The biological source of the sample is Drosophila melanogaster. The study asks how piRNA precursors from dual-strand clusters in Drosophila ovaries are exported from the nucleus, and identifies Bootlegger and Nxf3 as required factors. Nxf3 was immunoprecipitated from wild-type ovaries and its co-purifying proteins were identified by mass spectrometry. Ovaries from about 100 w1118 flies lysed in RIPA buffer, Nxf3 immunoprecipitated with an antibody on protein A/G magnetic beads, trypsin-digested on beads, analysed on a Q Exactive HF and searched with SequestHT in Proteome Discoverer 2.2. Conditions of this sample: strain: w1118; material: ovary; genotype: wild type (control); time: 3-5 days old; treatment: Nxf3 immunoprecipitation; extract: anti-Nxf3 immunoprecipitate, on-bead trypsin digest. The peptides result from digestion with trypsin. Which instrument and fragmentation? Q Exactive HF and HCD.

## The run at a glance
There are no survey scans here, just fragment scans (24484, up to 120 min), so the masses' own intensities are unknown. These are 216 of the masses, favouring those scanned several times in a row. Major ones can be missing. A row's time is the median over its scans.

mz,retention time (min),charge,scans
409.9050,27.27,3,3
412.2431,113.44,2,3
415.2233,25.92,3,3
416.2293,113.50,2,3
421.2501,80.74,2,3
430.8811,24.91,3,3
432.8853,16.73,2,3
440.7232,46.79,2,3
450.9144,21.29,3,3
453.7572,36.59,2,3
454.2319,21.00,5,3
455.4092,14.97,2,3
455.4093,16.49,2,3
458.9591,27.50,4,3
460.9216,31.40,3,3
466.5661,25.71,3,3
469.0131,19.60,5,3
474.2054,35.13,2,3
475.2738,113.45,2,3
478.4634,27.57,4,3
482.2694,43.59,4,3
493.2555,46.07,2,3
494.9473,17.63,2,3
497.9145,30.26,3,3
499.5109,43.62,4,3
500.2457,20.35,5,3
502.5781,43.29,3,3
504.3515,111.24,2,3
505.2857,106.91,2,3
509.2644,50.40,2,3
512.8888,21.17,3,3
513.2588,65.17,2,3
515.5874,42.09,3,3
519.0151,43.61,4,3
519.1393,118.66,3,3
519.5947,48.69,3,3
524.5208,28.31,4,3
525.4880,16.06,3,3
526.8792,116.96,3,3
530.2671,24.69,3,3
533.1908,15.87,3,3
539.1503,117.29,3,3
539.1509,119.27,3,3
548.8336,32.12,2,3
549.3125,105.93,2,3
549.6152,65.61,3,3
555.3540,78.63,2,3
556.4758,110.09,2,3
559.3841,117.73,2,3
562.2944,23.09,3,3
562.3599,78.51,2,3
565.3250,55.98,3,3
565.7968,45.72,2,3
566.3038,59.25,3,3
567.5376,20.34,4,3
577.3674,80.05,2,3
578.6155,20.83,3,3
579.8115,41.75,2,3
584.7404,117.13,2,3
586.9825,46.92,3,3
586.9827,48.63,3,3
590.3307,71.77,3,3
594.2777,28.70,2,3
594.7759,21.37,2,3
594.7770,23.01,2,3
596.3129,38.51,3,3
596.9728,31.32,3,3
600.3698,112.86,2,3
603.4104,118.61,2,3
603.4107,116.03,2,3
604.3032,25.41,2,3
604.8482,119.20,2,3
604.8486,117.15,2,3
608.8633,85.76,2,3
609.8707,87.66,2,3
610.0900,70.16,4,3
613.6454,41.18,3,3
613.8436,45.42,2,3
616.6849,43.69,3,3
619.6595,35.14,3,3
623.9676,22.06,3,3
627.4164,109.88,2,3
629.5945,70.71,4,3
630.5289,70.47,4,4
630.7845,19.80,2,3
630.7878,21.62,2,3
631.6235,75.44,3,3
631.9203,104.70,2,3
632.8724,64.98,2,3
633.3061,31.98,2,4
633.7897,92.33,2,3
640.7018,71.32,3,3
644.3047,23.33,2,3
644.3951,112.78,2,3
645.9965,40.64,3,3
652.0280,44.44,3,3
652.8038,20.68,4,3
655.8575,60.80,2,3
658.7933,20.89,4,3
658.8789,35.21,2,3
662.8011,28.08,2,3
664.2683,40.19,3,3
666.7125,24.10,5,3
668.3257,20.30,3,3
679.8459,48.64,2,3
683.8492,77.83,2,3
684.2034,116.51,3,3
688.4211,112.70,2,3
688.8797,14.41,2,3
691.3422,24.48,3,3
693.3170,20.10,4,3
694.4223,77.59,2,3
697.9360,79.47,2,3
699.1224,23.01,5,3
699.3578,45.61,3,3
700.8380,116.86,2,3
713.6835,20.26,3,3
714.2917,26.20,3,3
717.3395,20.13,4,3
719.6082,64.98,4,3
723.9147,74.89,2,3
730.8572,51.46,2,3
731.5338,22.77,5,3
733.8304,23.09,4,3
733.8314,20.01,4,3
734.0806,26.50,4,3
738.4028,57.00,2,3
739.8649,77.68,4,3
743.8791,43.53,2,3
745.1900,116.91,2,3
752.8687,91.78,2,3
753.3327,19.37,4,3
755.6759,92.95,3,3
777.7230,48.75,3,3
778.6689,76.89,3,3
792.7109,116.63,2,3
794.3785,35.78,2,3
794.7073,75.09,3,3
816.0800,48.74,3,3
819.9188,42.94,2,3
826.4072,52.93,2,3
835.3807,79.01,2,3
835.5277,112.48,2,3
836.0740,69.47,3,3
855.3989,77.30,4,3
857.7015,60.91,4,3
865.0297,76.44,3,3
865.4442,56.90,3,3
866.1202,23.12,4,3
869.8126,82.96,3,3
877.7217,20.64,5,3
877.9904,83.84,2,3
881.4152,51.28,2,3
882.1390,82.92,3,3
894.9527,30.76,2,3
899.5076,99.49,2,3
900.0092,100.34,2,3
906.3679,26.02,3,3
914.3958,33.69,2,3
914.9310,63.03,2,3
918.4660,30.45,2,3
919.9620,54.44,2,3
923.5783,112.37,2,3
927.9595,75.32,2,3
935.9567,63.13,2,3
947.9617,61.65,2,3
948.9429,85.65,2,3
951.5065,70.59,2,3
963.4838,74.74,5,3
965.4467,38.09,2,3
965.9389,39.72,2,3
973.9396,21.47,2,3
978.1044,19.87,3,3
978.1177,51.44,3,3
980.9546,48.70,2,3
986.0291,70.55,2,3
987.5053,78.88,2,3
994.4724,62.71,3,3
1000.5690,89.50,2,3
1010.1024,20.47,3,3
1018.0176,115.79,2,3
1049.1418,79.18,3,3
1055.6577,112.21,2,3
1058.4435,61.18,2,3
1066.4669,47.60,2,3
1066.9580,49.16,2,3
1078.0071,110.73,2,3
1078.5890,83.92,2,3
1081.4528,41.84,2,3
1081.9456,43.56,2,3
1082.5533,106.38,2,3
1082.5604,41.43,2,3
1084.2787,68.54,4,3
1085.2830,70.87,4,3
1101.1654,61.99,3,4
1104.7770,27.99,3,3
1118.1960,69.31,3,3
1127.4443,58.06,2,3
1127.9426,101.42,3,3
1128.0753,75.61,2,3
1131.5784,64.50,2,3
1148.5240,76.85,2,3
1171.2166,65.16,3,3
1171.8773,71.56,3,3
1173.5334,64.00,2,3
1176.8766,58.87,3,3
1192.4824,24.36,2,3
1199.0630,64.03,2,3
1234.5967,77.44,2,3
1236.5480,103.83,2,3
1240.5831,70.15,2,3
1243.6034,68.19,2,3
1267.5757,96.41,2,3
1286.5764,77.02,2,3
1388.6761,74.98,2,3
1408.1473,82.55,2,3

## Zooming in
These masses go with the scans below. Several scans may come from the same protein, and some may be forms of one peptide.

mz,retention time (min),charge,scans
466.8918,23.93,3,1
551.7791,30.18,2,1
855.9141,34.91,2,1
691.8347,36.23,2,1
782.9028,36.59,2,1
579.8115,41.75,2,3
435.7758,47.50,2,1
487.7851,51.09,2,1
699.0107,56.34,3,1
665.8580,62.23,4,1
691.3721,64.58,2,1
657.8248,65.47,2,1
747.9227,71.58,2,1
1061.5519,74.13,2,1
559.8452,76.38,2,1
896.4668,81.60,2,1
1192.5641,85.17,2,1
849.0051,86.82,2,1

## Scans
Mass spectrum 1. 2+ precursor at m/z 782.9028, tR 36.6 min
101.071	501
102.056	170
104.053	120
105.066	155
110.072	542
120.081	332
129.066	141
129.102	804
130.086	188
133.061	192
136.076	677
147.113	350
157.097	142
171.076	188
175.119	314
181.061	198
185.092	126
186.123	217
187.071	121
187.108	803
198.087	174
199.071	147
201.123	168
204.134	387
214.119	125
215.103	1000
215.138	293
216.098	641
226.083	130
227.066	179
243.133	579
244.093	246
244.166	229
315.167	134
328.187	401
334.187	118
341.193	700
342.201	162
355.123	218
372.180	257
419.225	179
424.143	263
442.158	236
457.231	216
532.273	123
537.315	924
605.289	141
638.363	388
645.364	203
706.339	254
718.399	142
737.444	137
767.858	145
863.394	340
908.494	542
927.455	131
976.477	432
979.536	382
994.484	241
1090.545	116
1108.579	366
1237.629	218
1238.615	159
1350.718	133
Proposed peptide: DVLEEAGNVTPVHGK, confident
Labelled peaks: 215.10 = b2, 537.32 = y5, 129.10 = y1-H2O, 187.11 = a2, 341.19 = y3, 243.13 = internal-LE, 908.49 = y9, 110.07 = imm H, 101.07 = internal-AG-CO, 328.19 = b3, 638.36 = y6, 204.13 = y2, 979.54 = y10, 1108.58 = y11, 147.11 = y1, 215.14 = internal-LE-CO, 372.18 = internal-LEE, 1237.63 = y12, 186.12 = y2-H2O, 457.23 = b4, 130.09 = y1-NH3, 102.06 = imm E, 201.12 = internal-VT, 342.20 = internal-VLE, 129.07 = internal-AG, 315.17 = internal-NVT, 1350.72 = y13, 927.46 = b9, 214.12 = internal-NV, 334.19 = internal-PVH

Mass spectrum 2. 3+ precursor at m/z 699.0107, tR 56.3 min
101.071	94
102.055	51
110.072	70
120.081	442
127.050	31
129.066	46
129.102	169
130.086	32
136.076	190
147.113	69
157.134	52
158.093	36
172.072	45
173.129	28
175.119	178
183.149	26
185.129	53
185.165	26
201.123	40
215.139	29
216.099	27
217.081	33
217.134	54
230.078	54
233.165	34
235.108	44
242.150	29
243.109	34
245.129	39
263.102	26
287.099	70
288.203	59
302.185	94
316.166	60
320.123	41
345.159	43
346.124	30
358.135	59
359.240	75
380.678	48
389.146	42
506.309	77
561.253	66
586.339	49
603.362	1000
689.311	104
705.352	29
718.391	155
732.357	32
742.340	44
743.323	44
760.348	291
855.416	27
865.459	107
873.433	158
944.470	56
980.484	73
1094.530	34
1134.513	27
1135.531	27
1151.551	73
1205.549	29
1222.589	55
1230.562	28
Proposed peptide: KSDTEQALAGNDFDPFALR, confident
Labelled peaks: 603.36 = y5, 120.08 = imm F, 760.35 = b7, 175.12 = y1, 873.43 = b8, 718.39 = y6, 865.46 = y7, 689.31 = b6, 302.19 = y5++, 101.07 = imm Q, 506.31 = y4, 359.24 = y3, 980.48 = y8, 1151.55 = y10, 287.10 = internal-GND, 561.25 = b5, 316.17 = internal-PFA, 358.14 = internal-AGND, 288.20 = y2, 944.47 = b9, 1222.59 = y11, 230.08 = internal-ND, 217.13 = internal-PF-CO, 185.13 = internal-AL, 157.13 = internal-AL-CO, 102.06 = imm E, 586.34 = y5-NH3, 380.68 = b7++, 129.07 = internal-AG, 172.07 = internal-GN, 742.34 = b7-H2O, 235.11 = internal-DF-CO, 743.32 = b7-NH3, 345.16 = b6++, 245.13 = internal-PF, 158.09 = y1-NH3, 1094.53 = y9, 243.11 = internal-AGN, 217.08 = internal-DT, 732.36 = a7, 346.12 = internal-DTE, 242.15 = internal-LAG, 1205.55 = y11-NH3, 1230.56 = b12, 855.42 = b8-H2O, 1134.51 = y10-NH3, 263.10 = internal-DF

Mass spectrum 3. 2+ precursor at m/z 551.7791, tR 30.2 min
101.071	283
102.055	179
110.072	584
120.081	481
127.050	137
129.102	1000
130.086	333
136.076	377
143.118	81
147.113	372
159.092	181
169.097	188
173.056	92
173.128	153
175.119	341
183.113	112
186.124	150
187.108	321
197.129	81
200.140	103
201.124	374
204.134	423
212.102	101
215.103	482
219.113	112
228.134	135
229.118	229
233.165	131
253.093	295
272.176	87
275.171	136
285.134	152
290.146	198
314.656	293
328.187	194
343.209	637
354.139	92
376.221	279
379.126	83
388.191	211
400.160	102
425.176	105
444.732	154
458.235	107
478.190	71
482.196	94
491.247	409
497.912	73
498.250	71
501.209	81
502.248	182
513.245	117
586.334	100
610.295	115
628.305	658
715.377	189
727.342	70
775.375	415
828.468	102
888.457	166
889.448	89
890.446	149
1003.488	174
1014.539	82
Proposed peptide: VDLFHDTAGK, confident
Labelled peaks: 129.10 = y1-H2O, 628.31 = y6, 110.07 = imm H, 215.10 = b2, 120.08 = imm F, 204.13 = y2, 775.38 = y7, 491.25 = y5, 201.12 = internal-DL-CO, 147.11 = y1, 130.09 = y1-NH3, 187.11 = a2, 253.09 = internal-HD, 314.66 = y6++, 376.22 = y4, 229.12 = internal-DL, 388.19 = y7++, 328.19 = b3, 502.25 = y9++, 1003.49 = y9, 888.46 = y8, 444.73 = y8++, 285.13 = internal-FH, 186.12 = y2-H2O, 275.17 = y3, 513.25 = internal-DLFH, 610.30 = y6-H2O, 425.18 = internal-HDTA, 400.16 = internal-FHD, 354.14 = internal-HDT, 501.21 = internal-FHDT, 727.34 = b6

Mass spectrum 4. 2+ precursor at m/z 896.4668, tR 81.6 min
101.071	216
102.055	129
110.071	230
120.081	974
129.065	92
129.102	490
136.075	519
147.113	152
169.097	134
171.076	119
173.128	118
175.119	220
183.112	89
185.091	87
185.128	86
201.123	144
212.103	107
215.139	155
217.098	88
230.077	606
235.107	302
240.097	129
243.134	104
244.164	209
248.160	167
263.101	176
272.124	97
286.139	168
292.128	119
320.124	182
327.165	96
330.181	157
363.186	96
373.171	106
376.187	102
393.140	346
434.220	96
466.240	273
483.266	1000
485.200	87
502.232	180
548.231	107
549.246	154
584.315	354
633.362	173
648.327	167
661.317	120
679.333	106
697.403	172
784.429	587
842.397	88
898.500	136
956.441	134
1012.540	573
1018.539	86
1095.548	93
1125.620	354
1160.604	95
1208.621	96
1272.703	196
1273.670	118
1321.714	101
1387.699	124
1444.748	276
Proposed peptide: FSIGDFLDISITPPNR, confident
Labelled peaks: 483.27 = y4, 120.08 = imm F, 784.43 = y7, 1012.54 = y9, 1125.62 = y10, 584.32 = y5, 235.11 = b2, 1444.75 = y13, 466.24 = y4-NH3, 175.12 = y1, 1272.70 = y11, 320.12 = internal-GDF, 502.23 = b5-H2O, 263.10 = internal-DF, 697.40 = y6, 286.14 = internal-IGD, 330.18 = b3-H2O, 215.14 = internal-IT, 201.12 = internal-SI, 1387.70 = y12, 173.13 = internal-SI-CO, 212.10 = internal-PN, 373.17 = internal-SIGD, 376.19 = internal-DFL, 1208.62 = b11, 1095.55 = b10, 183.11 = internal-SI-H2O, 217.10 = b2-H2O

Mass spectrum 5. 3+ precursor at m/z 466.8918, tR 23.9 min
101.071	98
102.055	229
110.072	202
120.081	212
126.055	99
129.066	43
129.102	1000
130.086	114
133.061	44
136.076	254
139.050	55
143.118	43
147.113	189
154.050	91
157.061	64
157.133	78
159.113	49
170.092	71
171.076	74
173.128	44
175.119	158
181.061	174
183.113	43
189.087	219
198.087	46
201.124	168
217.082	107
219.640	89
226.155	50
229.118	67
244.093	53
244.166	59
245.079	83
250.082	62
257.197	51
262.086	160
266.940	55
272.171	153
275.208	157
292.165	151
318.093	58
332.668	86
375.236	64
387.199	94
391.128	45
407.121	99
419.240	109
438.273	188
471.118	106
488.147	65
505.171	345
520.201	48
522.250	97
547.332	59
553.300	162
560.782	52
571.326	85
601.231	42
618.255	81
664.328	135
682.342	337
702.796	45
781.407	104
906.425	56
Proposed peptide: NM[Oxidation]QDLVEDYKK, confident
Labelled peaks: 129.10 = y1-H2O, 505.17 = b4, 682.34 = y5, 136.08 = imm Y, 102.06 = imm E, 147.11 = y1, 438.27 = y3, 553.30 = y4, 262.09 = b2, 275.21 = y2, 664.33 = y5-H2O, 130.09 = y1-NH3, 781.41 = y6, 101.07 = imm Q, 219.64 = y3++, 332.67 = y5-H2O++, 618.26 = b5, 488.15 = b4-NH3, 560.78 = y9-NH3++, 257.20 = y2-H2O, 198.09 = b2-CH4SO, 391.13 = internal-M[Oxidation]QD, 601.23 = b5-NH3

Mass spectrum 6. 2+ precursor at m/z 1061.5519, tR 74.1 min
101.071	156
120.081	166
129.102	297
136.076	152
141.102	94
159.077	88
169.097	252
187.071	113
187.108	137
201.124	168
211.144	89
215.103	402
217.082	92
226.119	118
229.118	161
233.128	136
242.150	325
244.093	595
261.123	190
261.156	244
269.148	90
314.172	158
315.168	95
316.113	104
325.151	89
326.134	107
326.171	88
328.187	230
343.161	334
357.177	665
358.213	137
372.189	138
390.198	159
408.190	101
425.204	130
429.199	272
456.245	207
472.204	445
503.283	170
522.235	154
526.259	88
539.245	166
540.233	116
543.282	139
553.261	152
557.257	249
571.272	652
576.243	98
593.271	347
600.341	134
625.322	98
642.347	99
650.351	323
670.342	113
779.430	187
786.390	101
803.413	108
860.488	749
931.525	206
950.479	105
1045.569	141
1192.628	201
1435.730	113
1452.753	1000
Proposed peptide: VDIQDVPYFNAPIFLENK, confident
Labelled peaks: 1452.75 = y12, 860.49 = y7, 357.18 = internal-DIQ, 571.27 = b5, 244.09 = internal-QD, 472.20 = internal-DIQD, 215.10 = b2, 593.27 = internal-PYFNA, 343.16 = internal-QDV, 242.15 = internal-IQ, 650.35 = y5, 129.10 = y1-H2O, 169.10 = internal-AP, 261.16 = y2, 328.19 = b3, 456.25 = b4, 931.53 = y8, 1192.63 = y10, 261.12 = internal-PY, 503.28 = y4, 201.12 = internal-DI-CO, 120.08 = imm F, 229.12 = internal-DI, 390.20 = y3, 101.07 = imm Q, 522.24 = internal-PYFN, 136.08 = imm Y, 553.26 = b5-H2O, 1045.57 = y9, 543.28 = a5, 372.19 = y3-H2O, 358.21 = internal-PIF, 187.11 = a2, 233.13 = internal-PY-CO, 600.34 = internal-PIFLE, 1435.73 = y12-NH3, 670.34 = b6, 408.19 = internal-PYF, 642.35 = a6, 141.10 = internal-AP-CO, 211.14 = internal-PI

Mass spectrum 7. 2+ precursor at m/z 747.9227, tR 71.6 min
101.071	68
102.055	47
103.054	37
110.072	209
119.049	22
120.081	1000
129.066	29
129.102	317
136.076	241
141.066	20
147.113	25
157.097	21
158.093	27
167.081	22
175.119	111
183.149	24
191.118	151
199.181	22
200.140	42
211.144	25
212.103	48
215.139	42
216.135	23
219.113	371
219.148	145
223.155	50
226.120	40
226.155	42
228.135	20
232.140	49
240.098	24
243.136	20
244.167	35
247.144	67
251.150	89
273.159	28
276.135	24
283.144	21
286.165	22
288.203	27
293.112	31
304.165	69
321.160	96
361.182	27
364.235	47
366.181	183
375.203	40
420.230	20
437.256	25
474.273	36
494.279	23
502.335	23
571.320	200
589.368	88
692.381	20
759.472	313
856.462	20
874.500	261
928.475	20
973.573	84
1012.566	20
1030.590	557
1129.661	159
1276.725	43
Proposed peptide: FAFVGVDGISTLIR, confident
Labelled peaks: 120.08 = imm F, 1030.59 = y10, 219.11 = b2, 129.10 = internal-VG-CO, 759.47 = y7, 874.50 = y8, 366.18 = b3, 1129.66 = y11, 191.12 = a2, 219.15 = internal-FV-CO, 175.12 = y1, 589.37 = y5, 973.57 = y9, 304.17 = internal-FVG, 247.14 = internal-FV, 1276.73 = y12, 215.14 = internal-TL, 375.20 = internal-AFVG, 158.09 = y1-NH3, 288.20 = y2, 502.34 = y4, 157.10 = internal-VG

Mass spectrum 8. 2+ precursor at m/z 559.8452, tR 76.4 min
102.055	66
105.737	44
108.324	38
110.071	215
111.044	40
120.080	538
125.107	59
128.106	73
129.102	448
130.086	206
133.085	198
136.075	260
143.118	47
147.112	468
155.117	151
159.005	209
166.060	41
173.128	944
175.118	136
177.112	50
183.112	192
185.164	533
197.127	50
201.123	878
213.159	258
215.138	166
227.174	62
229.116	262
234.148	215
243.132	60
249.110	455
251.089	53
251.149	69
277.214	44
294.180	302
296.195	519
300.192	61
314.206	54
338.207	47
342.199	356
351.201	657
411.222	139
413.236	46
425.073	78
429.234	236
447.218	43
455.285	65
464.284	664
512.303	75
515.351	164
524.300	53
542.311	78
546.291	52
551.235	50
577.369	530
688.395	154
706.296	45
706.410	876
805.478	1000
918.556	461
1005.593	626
Proposed peptide: LSLVEILGFK, confident
Labelled peaks: 805.48 = y7, 173.13 = a2, 201.12 = b2, 706.41 = y6, 464.28 = y4, 351.20 = y3, 1005.59 = y9, 120.08 = imm F, 185.16 = internal-LV-CO, 577.37 = y5, 296.20 = b3-H2O, 147.11 = y1, 918.56 = y8, 129.10 = y1-H2O, 342.20 = internal-LVE, 294.18 = y2, 229.12 = internal-VE, 213.16 = internal-LV, 429.23 = internal-SLVE, 130.09 = y1-NH3, 183.11 = b2-H2O, 215.14 = internal-EI-CO, 688.40 = y6-H2O, 542.31 = b5, 102.06 = imm E, 455.29 = internal-LVEI, 227.17 = internal-IL, 300.19 = internal-SLV, 243.13 = internal-EI, 314.21 = b3, 413.24 = internal-EILG

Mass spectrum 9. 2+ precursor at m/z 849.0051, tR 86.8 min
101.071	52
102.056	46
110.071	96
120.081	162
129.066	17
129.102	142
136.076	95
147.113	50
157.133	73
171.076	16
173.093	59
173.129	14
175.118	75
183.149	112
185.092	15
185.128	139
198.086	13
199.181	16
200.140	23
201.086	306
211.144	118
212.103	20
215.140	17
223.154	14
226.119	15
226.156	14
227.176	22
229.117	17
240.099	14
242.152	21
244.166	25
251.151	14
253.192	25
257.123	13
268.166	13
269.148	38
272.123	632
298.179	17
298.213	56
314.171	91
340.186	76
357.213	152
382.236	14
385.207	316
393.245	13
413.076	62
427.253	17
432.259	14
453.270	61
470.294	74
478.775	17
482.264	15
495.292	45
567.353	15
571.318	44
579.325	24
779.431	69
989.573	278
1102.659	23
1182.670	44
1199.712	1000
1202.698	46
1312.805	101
Proposed peptide: AEALLPLPLSIFGSLR, confident
Labelled peaks: 1199.71 = y11, 272.12 = b3, 385.21 = b4, 201.09 = b2, 989.57 = y9, 120.08 = imm F, 357.21 = a4, 185.13 = internal-AL, 211.14 = internal-LP, 183.15 = internal-LP-CO, 1312.81 = y12, 314.17 = internal-EAL, 175.12 = y1, 157.13 = internal-AL-CO, 173.09 = a2, 298.21 = internal-ALL, 102.06 = imm E, 495.29 = y9++, 579.33 = y5, 1102.66 = y10, 227.18 = internal-LL, 427.25 = internal-EALL, 199.18 = internal-LL-CO, 432.26 = y4

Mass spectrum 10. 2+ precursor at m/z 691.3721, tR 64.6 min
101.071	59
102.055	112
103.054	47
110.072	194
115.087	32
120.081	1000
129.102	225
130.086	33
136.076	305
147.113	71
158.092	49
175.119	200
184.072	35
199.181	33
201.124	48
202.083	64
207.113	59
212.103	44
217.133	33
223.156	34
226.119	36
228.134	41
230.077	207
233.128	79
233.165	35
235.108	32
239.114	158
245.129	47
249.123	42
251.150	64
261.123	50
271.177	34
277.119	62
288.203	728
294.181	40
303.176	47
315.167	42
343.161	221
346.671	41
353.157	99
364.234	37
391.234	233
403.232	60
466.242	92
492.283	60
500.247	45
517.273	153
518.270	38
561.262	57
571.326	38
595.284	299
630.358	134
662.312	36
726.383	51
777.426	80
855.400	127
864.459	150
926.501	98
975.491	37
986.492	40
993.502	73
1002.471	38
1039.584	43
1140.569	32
Proposed peptide: NDLLSLYATPFK, confident
Labelled peaks: 120.08 = imm F, 136.08 = imm Y, 391.23 = y3, 129.10 = y1-H2O, 343.16 = b3, 230.08 = b2, 926.50 = y8, 147.11 = y1, 202.08 = a2, 492.28 = y4, 726.38 = y6, 1039.58 = y9, 315.17 = a3, 294.18 = y2, 130.09 = y1-NH3

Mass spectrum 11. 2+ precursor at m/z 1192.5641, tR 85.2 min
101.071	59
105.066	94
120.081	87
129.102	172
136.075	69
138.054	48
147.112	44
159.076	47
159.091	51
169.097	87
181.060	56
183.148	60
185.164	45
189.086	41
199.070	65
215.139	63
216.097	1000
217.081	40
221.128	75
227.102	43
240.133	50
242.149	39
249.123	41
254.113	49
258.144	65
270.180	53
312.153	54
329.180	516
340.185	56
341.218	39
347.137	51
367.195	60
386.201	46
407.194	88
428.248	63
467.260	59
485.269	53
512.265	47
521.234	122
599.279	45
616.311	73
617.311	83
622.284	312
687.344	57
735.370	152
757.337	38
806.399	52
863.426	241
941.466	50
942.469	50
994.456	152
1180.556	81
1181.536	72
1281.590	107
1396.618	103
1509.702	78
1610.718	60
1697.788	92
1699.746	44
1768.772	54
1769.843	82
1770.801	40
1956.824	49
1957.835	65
Proposed peptide: SQIVGMASTLDTWMGAITNMEK, fairly confident
Labelled peaks: 216.10 = b2, 329.18 = b3, 622.28 = y5, 863.43 = y8, 129.10 = y1-H2O, 994.46 = y9, 735.37 = y6, 521.23 = y4, 1281.59 = y11, 1396.62 = y12, 1697.79 = y15, 407.19 = y3, 1509.70 = y13, 616.31 = b6, 199.07 = b2-NH3, 258.14 = y2-H2O, 428.25 = b4, 215.14 = internal-TL, 101.07 = imm Q, 467.26 = b5-H2O, 687.34 = b7, 312.15 = b3-NH3, 485.27 = b5, 270.18 = internal-IVG, 806.40 = y7, 347.14 = internal-TNM, 159.09 = imm W, 159.08 = internal-AS, 599.28 = b6-NH3, 147.11 = y1, 189.09 = internal-ST, 217.08 = internal-DT, 242.15 = internal-QI, 341.22 = internal-QIV

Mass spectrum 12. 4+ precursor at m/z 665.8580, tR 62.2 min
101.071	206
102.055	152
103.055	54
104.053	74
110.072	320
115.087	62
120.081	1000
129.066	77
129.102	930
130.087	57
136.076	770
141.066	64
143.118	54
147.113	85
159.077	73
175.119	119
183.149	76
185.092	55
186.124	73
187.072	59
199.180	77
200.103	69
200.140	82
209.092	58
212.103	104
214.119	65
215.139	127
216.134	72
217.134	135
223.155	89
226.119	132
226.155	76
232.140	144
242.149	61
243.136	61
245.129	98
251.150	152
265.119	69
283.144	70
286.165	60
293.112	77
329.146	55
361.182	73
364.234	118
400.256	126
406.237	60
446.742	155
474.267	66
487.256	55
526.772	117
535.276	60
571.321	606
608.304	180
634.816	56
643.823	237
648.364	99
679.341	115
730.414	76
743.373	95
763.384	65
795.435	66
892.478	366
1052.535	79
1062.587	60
Proposed peptide: KVVDHTTAAEYAAQLGIPFLETSAK, confident
Labelled peaks: 120.08 = imm F, 129.10 = y1-H2O, 136.08 = imm Y, 892.48 = y8, 110.07 = imm H, 643.82 = b12++, 101.07 = imm Q, 608.30 = b11++, 446.74 = y8++, 102.06 = imm E, 217.13 = internal-PF-CO, 215.14 = internal-LE-CO, 526.77 = b10++, 679.34 = b13++, 648.36 = y6, 245.13 = internal-PF, 743.37 = b14++, 147.11 = y1, 200.14 = y2-H2O, 1052.54 = b10, 293.11 = internal-EY, 159.08 = internal-SA, 265.12 = internal-EY-CO, 200.10 = internal-AQ, 795.44 = y7, 141.07 = internal-SA-H2O, 243.14 = internal-LE, 242.15 = internal-QL, 1062.59 = y10, 535.28 = y5, 130.09 = y1-NH3, 634.82 = b12-H2O++, 487.26 = internal-PFLE

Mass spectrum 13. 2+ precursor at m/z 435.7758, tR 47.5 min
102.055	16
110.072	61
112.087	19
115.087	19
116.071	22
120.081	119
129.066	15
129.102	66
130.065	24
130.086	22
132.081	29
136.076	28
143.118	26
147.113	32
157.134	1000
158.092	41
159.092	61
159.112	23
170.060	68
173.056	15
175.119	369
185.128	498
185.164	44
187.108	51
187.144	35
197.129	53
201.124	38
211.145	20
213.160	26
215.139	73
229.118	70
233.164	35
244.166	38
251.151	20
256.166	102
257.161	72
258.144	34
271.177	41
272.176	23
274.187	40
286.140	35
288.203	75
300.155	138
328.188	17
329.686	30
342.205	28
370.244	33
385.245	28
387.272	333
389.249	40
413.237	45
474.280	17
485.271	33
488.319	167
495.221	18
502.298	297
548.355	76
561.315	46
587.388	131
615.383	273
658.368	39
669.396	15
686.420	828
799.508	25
Proposed peptide: ALALDLVR, confident
Labelled peaks: 157.13 = a2, 686.42 = y6, 185.13 = b2, 175.12 = y1, 387.27 = y3, 502.30 = y4, 615.38 = y5, 300.16 = internal-ALD, 256.17 = b3, 257.16 = y2-NH3, 229.12 = internal-LD, 413.24 = internal-LALD, 185.16 = internal-LV-CO, 158.09 = y1-NH3, 274.19 = y2, 201.12 = internal-LD-CO, 485.27 = y4-NH3, 370.24 = y3-NH3, 342.21 = internal-LDL, 213.16 = internal-LV, 799.51 = y7, 112.09 = imm R-NH3, 328.19 = internal-DLV, 669.40 = y6-NH3

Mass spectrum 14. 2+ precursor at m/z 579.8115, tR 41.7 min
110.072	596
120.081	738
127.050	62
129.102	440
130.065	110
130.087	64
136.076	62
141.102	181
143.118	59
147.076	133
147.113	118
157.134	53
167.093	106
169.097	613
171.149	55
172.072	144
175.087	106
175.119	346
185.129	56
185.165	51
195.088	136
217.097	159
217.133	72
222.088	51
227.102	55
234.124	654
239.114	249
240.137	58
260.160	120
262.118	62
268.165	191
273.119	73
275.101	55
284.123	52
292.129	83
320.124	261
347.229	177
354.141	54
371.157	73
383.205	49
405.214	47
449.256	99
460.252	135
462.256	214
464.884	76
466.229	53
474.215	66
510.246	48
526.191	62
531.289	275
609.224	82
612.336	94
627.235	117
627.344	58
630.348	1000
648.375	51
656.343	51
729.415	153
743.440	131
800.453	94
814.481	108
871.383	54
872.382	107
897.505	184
Proposed peptide: no confident match

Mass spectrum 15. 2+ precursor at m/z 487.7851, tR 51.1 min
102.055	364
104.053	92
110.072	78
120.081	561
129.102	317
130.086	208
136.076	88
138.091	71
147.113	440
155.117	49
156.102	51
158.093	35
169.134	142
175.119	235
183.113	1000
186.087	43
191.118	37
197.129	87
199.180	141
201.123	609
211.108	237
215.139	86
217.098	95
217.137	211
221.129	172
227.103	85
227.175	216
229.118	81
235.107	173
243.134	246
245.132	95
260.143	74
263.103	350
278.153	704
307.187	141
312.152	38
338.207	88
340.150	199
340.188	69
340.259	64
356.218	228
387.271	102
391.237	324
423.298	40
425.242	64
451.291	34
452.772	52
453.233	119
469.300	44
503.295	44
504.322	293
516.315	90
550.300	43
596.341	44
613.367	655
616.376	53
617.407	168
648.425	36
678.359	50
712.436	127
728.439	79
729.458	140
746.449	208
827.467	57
Proposed peptide: EVELLIMK, confident
Labelled peaks: 278.15 = y2, 201.12 = a2, 147.11 = y1, 102.06 = a1, 391.24 = y3, 129.10 = y1-H2O, 504.32 = y4, 211.11 = b2-H2O, 356.22 = internal-ELL, 130.09 = y1-NH3, 746.45 = y6, 340.15 = b3-H2O, 617.41 = y5, 453.23 = b4-H2O, 104.05 = imm M, 338.21 = internal-ELL-H2O, 229.12 = b2, 728.44 = y6-H2O, 260.14 = y2-H2O, 340.26 = internal-LLI, 469.30 = internal-ELLI
Likely also present: FDVPELVR (2+, m/z 487.77): 175.12 = y1, 263.10 = b2, 387.27 = y3, 516.32 = y4, 613.37 = y5, 712.44 = y6, 827.47 = y7

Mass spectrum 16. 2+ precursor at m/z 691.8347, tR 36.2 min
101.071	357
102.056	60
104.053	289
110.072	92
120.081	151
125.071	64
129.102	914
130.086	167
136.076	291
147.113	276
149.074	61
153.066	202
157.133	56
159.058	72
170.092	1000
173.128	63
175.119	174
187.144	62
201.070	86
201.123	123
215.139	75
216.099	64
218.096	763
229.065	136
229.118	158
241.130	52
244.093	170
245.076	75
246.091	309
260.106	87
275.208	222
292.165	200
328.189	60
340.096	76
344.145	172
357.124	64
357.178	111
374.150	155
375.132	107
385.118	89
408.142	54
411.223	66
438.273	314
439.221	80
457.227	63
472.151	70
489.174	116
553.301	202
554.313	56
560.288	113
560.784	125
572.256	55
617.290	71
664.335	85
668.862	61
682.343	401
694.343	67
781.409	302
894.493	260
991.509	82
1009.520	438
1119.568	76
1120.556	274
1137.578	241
Relative to scan 5, this peptide measures about 16.00 Da lighter. Recurring here: that scan's y1, y2, y3, y4, y5 and y6. Shifted by that mass: that scan's b2 to 246.09, b4 to 489.17.
Proposed peptide: NMQDLVEDYKK, confident
Labelled peaks: 129.10 = y1-H2O, 218.10 = a2, 1009.52 = y8, 682.34 = y5, 101.07 = imm Q, 438.27 = y3, 246.09 = b2, 781.41 = y6, 136.08 = imm Y, 104.05 = imm M, 147.11 = y1, 1120.56 = y9-NH3, 894.49 = y7, 1137.58 = y9, 275.21 = y2, 553.30 = y4, 292.17 = internal-YK, 344.15 = internal-VED, 244.09 = internal-QD, 130.09 = y1-NH3, 229.12 = internal-DL, 374.15 = b3, 229.07 = b2-NH3, 560.78 = y9-NH3++, 201.12 = internal-DL-CO, 489.17 = b4, 560.29 = y9-H2O++, 357.18 = internal-QDL, 375.13 = internal-MQD, 260.11 = internal-MQ, 664.34 = y5-H2O, 991.51 = y8-H2O, 1119.57 = y9-H2O, 245.08 = internal-ED, 472.15 = b4-NH3, 216.10 = internal-QD-CO, 357.12 = b3-NH3, 457.23 = internal-DLVE, 102.06 = imm E, 328.19 = internal-DLV, 408.14 = internal-EDY

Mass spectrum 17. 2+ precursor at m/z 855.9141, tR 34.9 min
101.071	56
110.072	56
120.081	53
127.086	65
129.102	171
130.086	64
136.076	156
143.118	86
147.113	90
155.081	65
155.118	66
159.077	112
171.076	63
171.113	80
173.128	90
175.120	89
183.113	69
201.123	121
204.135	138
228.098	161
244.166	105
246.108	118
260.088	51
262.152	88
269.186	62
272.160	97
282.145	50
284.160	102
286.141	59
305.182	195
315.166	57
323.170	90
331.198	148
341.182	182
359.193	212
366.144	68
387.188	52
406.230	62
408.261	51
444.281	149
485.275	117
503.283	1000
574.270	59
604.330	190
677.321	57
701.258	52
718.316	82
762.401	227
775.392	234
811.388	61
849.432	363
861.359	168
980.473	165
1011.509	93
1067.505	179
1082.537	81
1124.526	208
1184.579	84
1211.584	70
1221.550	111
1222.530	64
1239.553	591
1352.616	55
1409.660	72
Proposed peptide: LSTGLN[Deamidated]GSMSGTTPTTGK, confident
Labelled peaks: 503.28 = y5, 1239.55 = y13, 849.43 = y9, 762.40 = y8, 359.19 = b4, 1124.53 = y12, 305.18 = y3, 604.33 = y6, 341.18 = b4-H2O, 1067.51 = y11, 129.10 = y1-H2O, 980.47 = y10, 228.10 = internal-STG-H2O, 331.20 = a4, 204.14 = y2, 201.12 = b2, 246.11 = internal-STG, 485.28 = y5-H2O, 159.08 = internal-TG, 1221.55 = y13-H2O, 284.16 = b3-H2O, 272.16 = internal-TGL, 147.11 = y1, 173.13 = a2, 143.12 = internal-GL-CO, 171.11 = internal-GL, 1409.66 = y15, 183.11 = b2-H2O, 130.09 = y1-NH3, 1222.53 = y13-NH3, 406.23 = y4, 286.14 = internal-GLN[Deamidated], 387.19 = internal-TGLN[Deamidated], 260.09 = internal-N[Deamidated]GS

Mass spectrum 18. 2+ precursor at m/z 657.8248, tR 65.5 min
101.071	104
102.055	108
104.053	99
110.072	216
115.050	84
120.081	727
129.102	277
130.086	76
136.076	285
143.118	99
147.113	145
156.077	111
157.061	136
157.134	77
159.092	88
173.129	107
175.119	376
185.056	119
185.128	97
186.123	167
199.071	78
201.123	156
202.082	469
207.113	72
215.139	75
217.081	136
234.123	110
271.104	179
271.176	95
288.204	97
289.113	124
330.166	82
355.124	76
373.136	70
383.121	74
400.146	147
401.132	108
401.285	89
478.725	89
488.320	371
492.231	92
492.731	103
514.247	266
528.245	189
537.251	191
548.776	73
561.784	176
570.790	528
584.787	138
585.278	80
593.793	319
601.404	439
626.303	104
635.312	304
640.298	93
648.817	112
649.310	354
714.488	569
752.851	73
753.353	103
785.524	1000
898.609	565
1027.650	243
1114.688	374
Proposed peptide: none found

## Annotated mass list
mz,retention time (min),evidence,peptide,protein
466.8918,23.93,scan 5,NM[Oxidation]QDLVEDYKK,"KRT2 of Homo sapiens (or a close relative), a contaminant"
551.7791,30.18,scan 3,VDLFHDTAGK,VhaSFD
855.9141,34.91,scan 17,LSTGLN[Deamidated]GSMSGTTPTTGK,tum
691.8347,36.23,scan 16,NMQDLVEDYKK,"KRT2 of Homo sapiens (or a close relative), a contaminant"
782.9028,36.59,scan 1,DVLEEAGNVTPVHGK,Rpn9
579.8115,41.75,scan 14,unknown,-
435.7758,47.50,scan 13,ALALDLVR,Rpn9
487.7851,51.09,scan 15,EVELLIMK,Rpn9
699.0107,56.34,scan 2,KSDTEQALAGNDFDPFALR,path
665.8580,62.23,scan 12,KVVDHTTAAEYAAQLGIPFLETSAK,Rab1
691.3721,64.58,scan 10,NDLLSLYATPFK,tum
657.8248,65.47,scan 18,unknown,-
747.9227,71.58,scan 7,FAFVGVDGISTLIR,VhaSFD
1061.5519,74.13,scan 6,VDIQDVPYFNAPIFLENK,Gar1
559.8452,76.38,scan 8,LSLVEILGFK,koi
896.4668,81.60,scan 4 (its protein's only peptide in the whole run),FSIGDFLDISITPPNR,Bin1 (rests on one peptide)
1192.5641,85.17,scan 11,SQIVGMASTLDTWMGAITNMEK,Rpn9
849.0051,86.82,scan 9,AEALLPLPLSIFGSLR,koi

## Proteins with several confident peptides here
- Scans 1, 11, 13 and 15: 4 peptides of 26S proteasome non-ATPase regulatory subunit 13 (Rpn9, Q7KMP8). These scans cover residues 146-160, 311-326 and 349-370 of its 382 residues.
- Scans 3 and 7: 2 peptides of V-type proton ATPase subunit H (VhaSFD, Q9V3J1). These scans cover residues 105-114 and 195-208 of its 468 residues.
- Scans 8 and 9: 2 peptides of Klaroid protein (koi, A0A0B4KEE4). These scans cover residues 374-389 and 673-682 of its 965 residues.
- Scans 10 and 17: 2 peptides of Rac GTPase-activating protein 1 (tum, Q9N9Z9). These scans cover residues 196-213 and 594-605 of its 625 residues.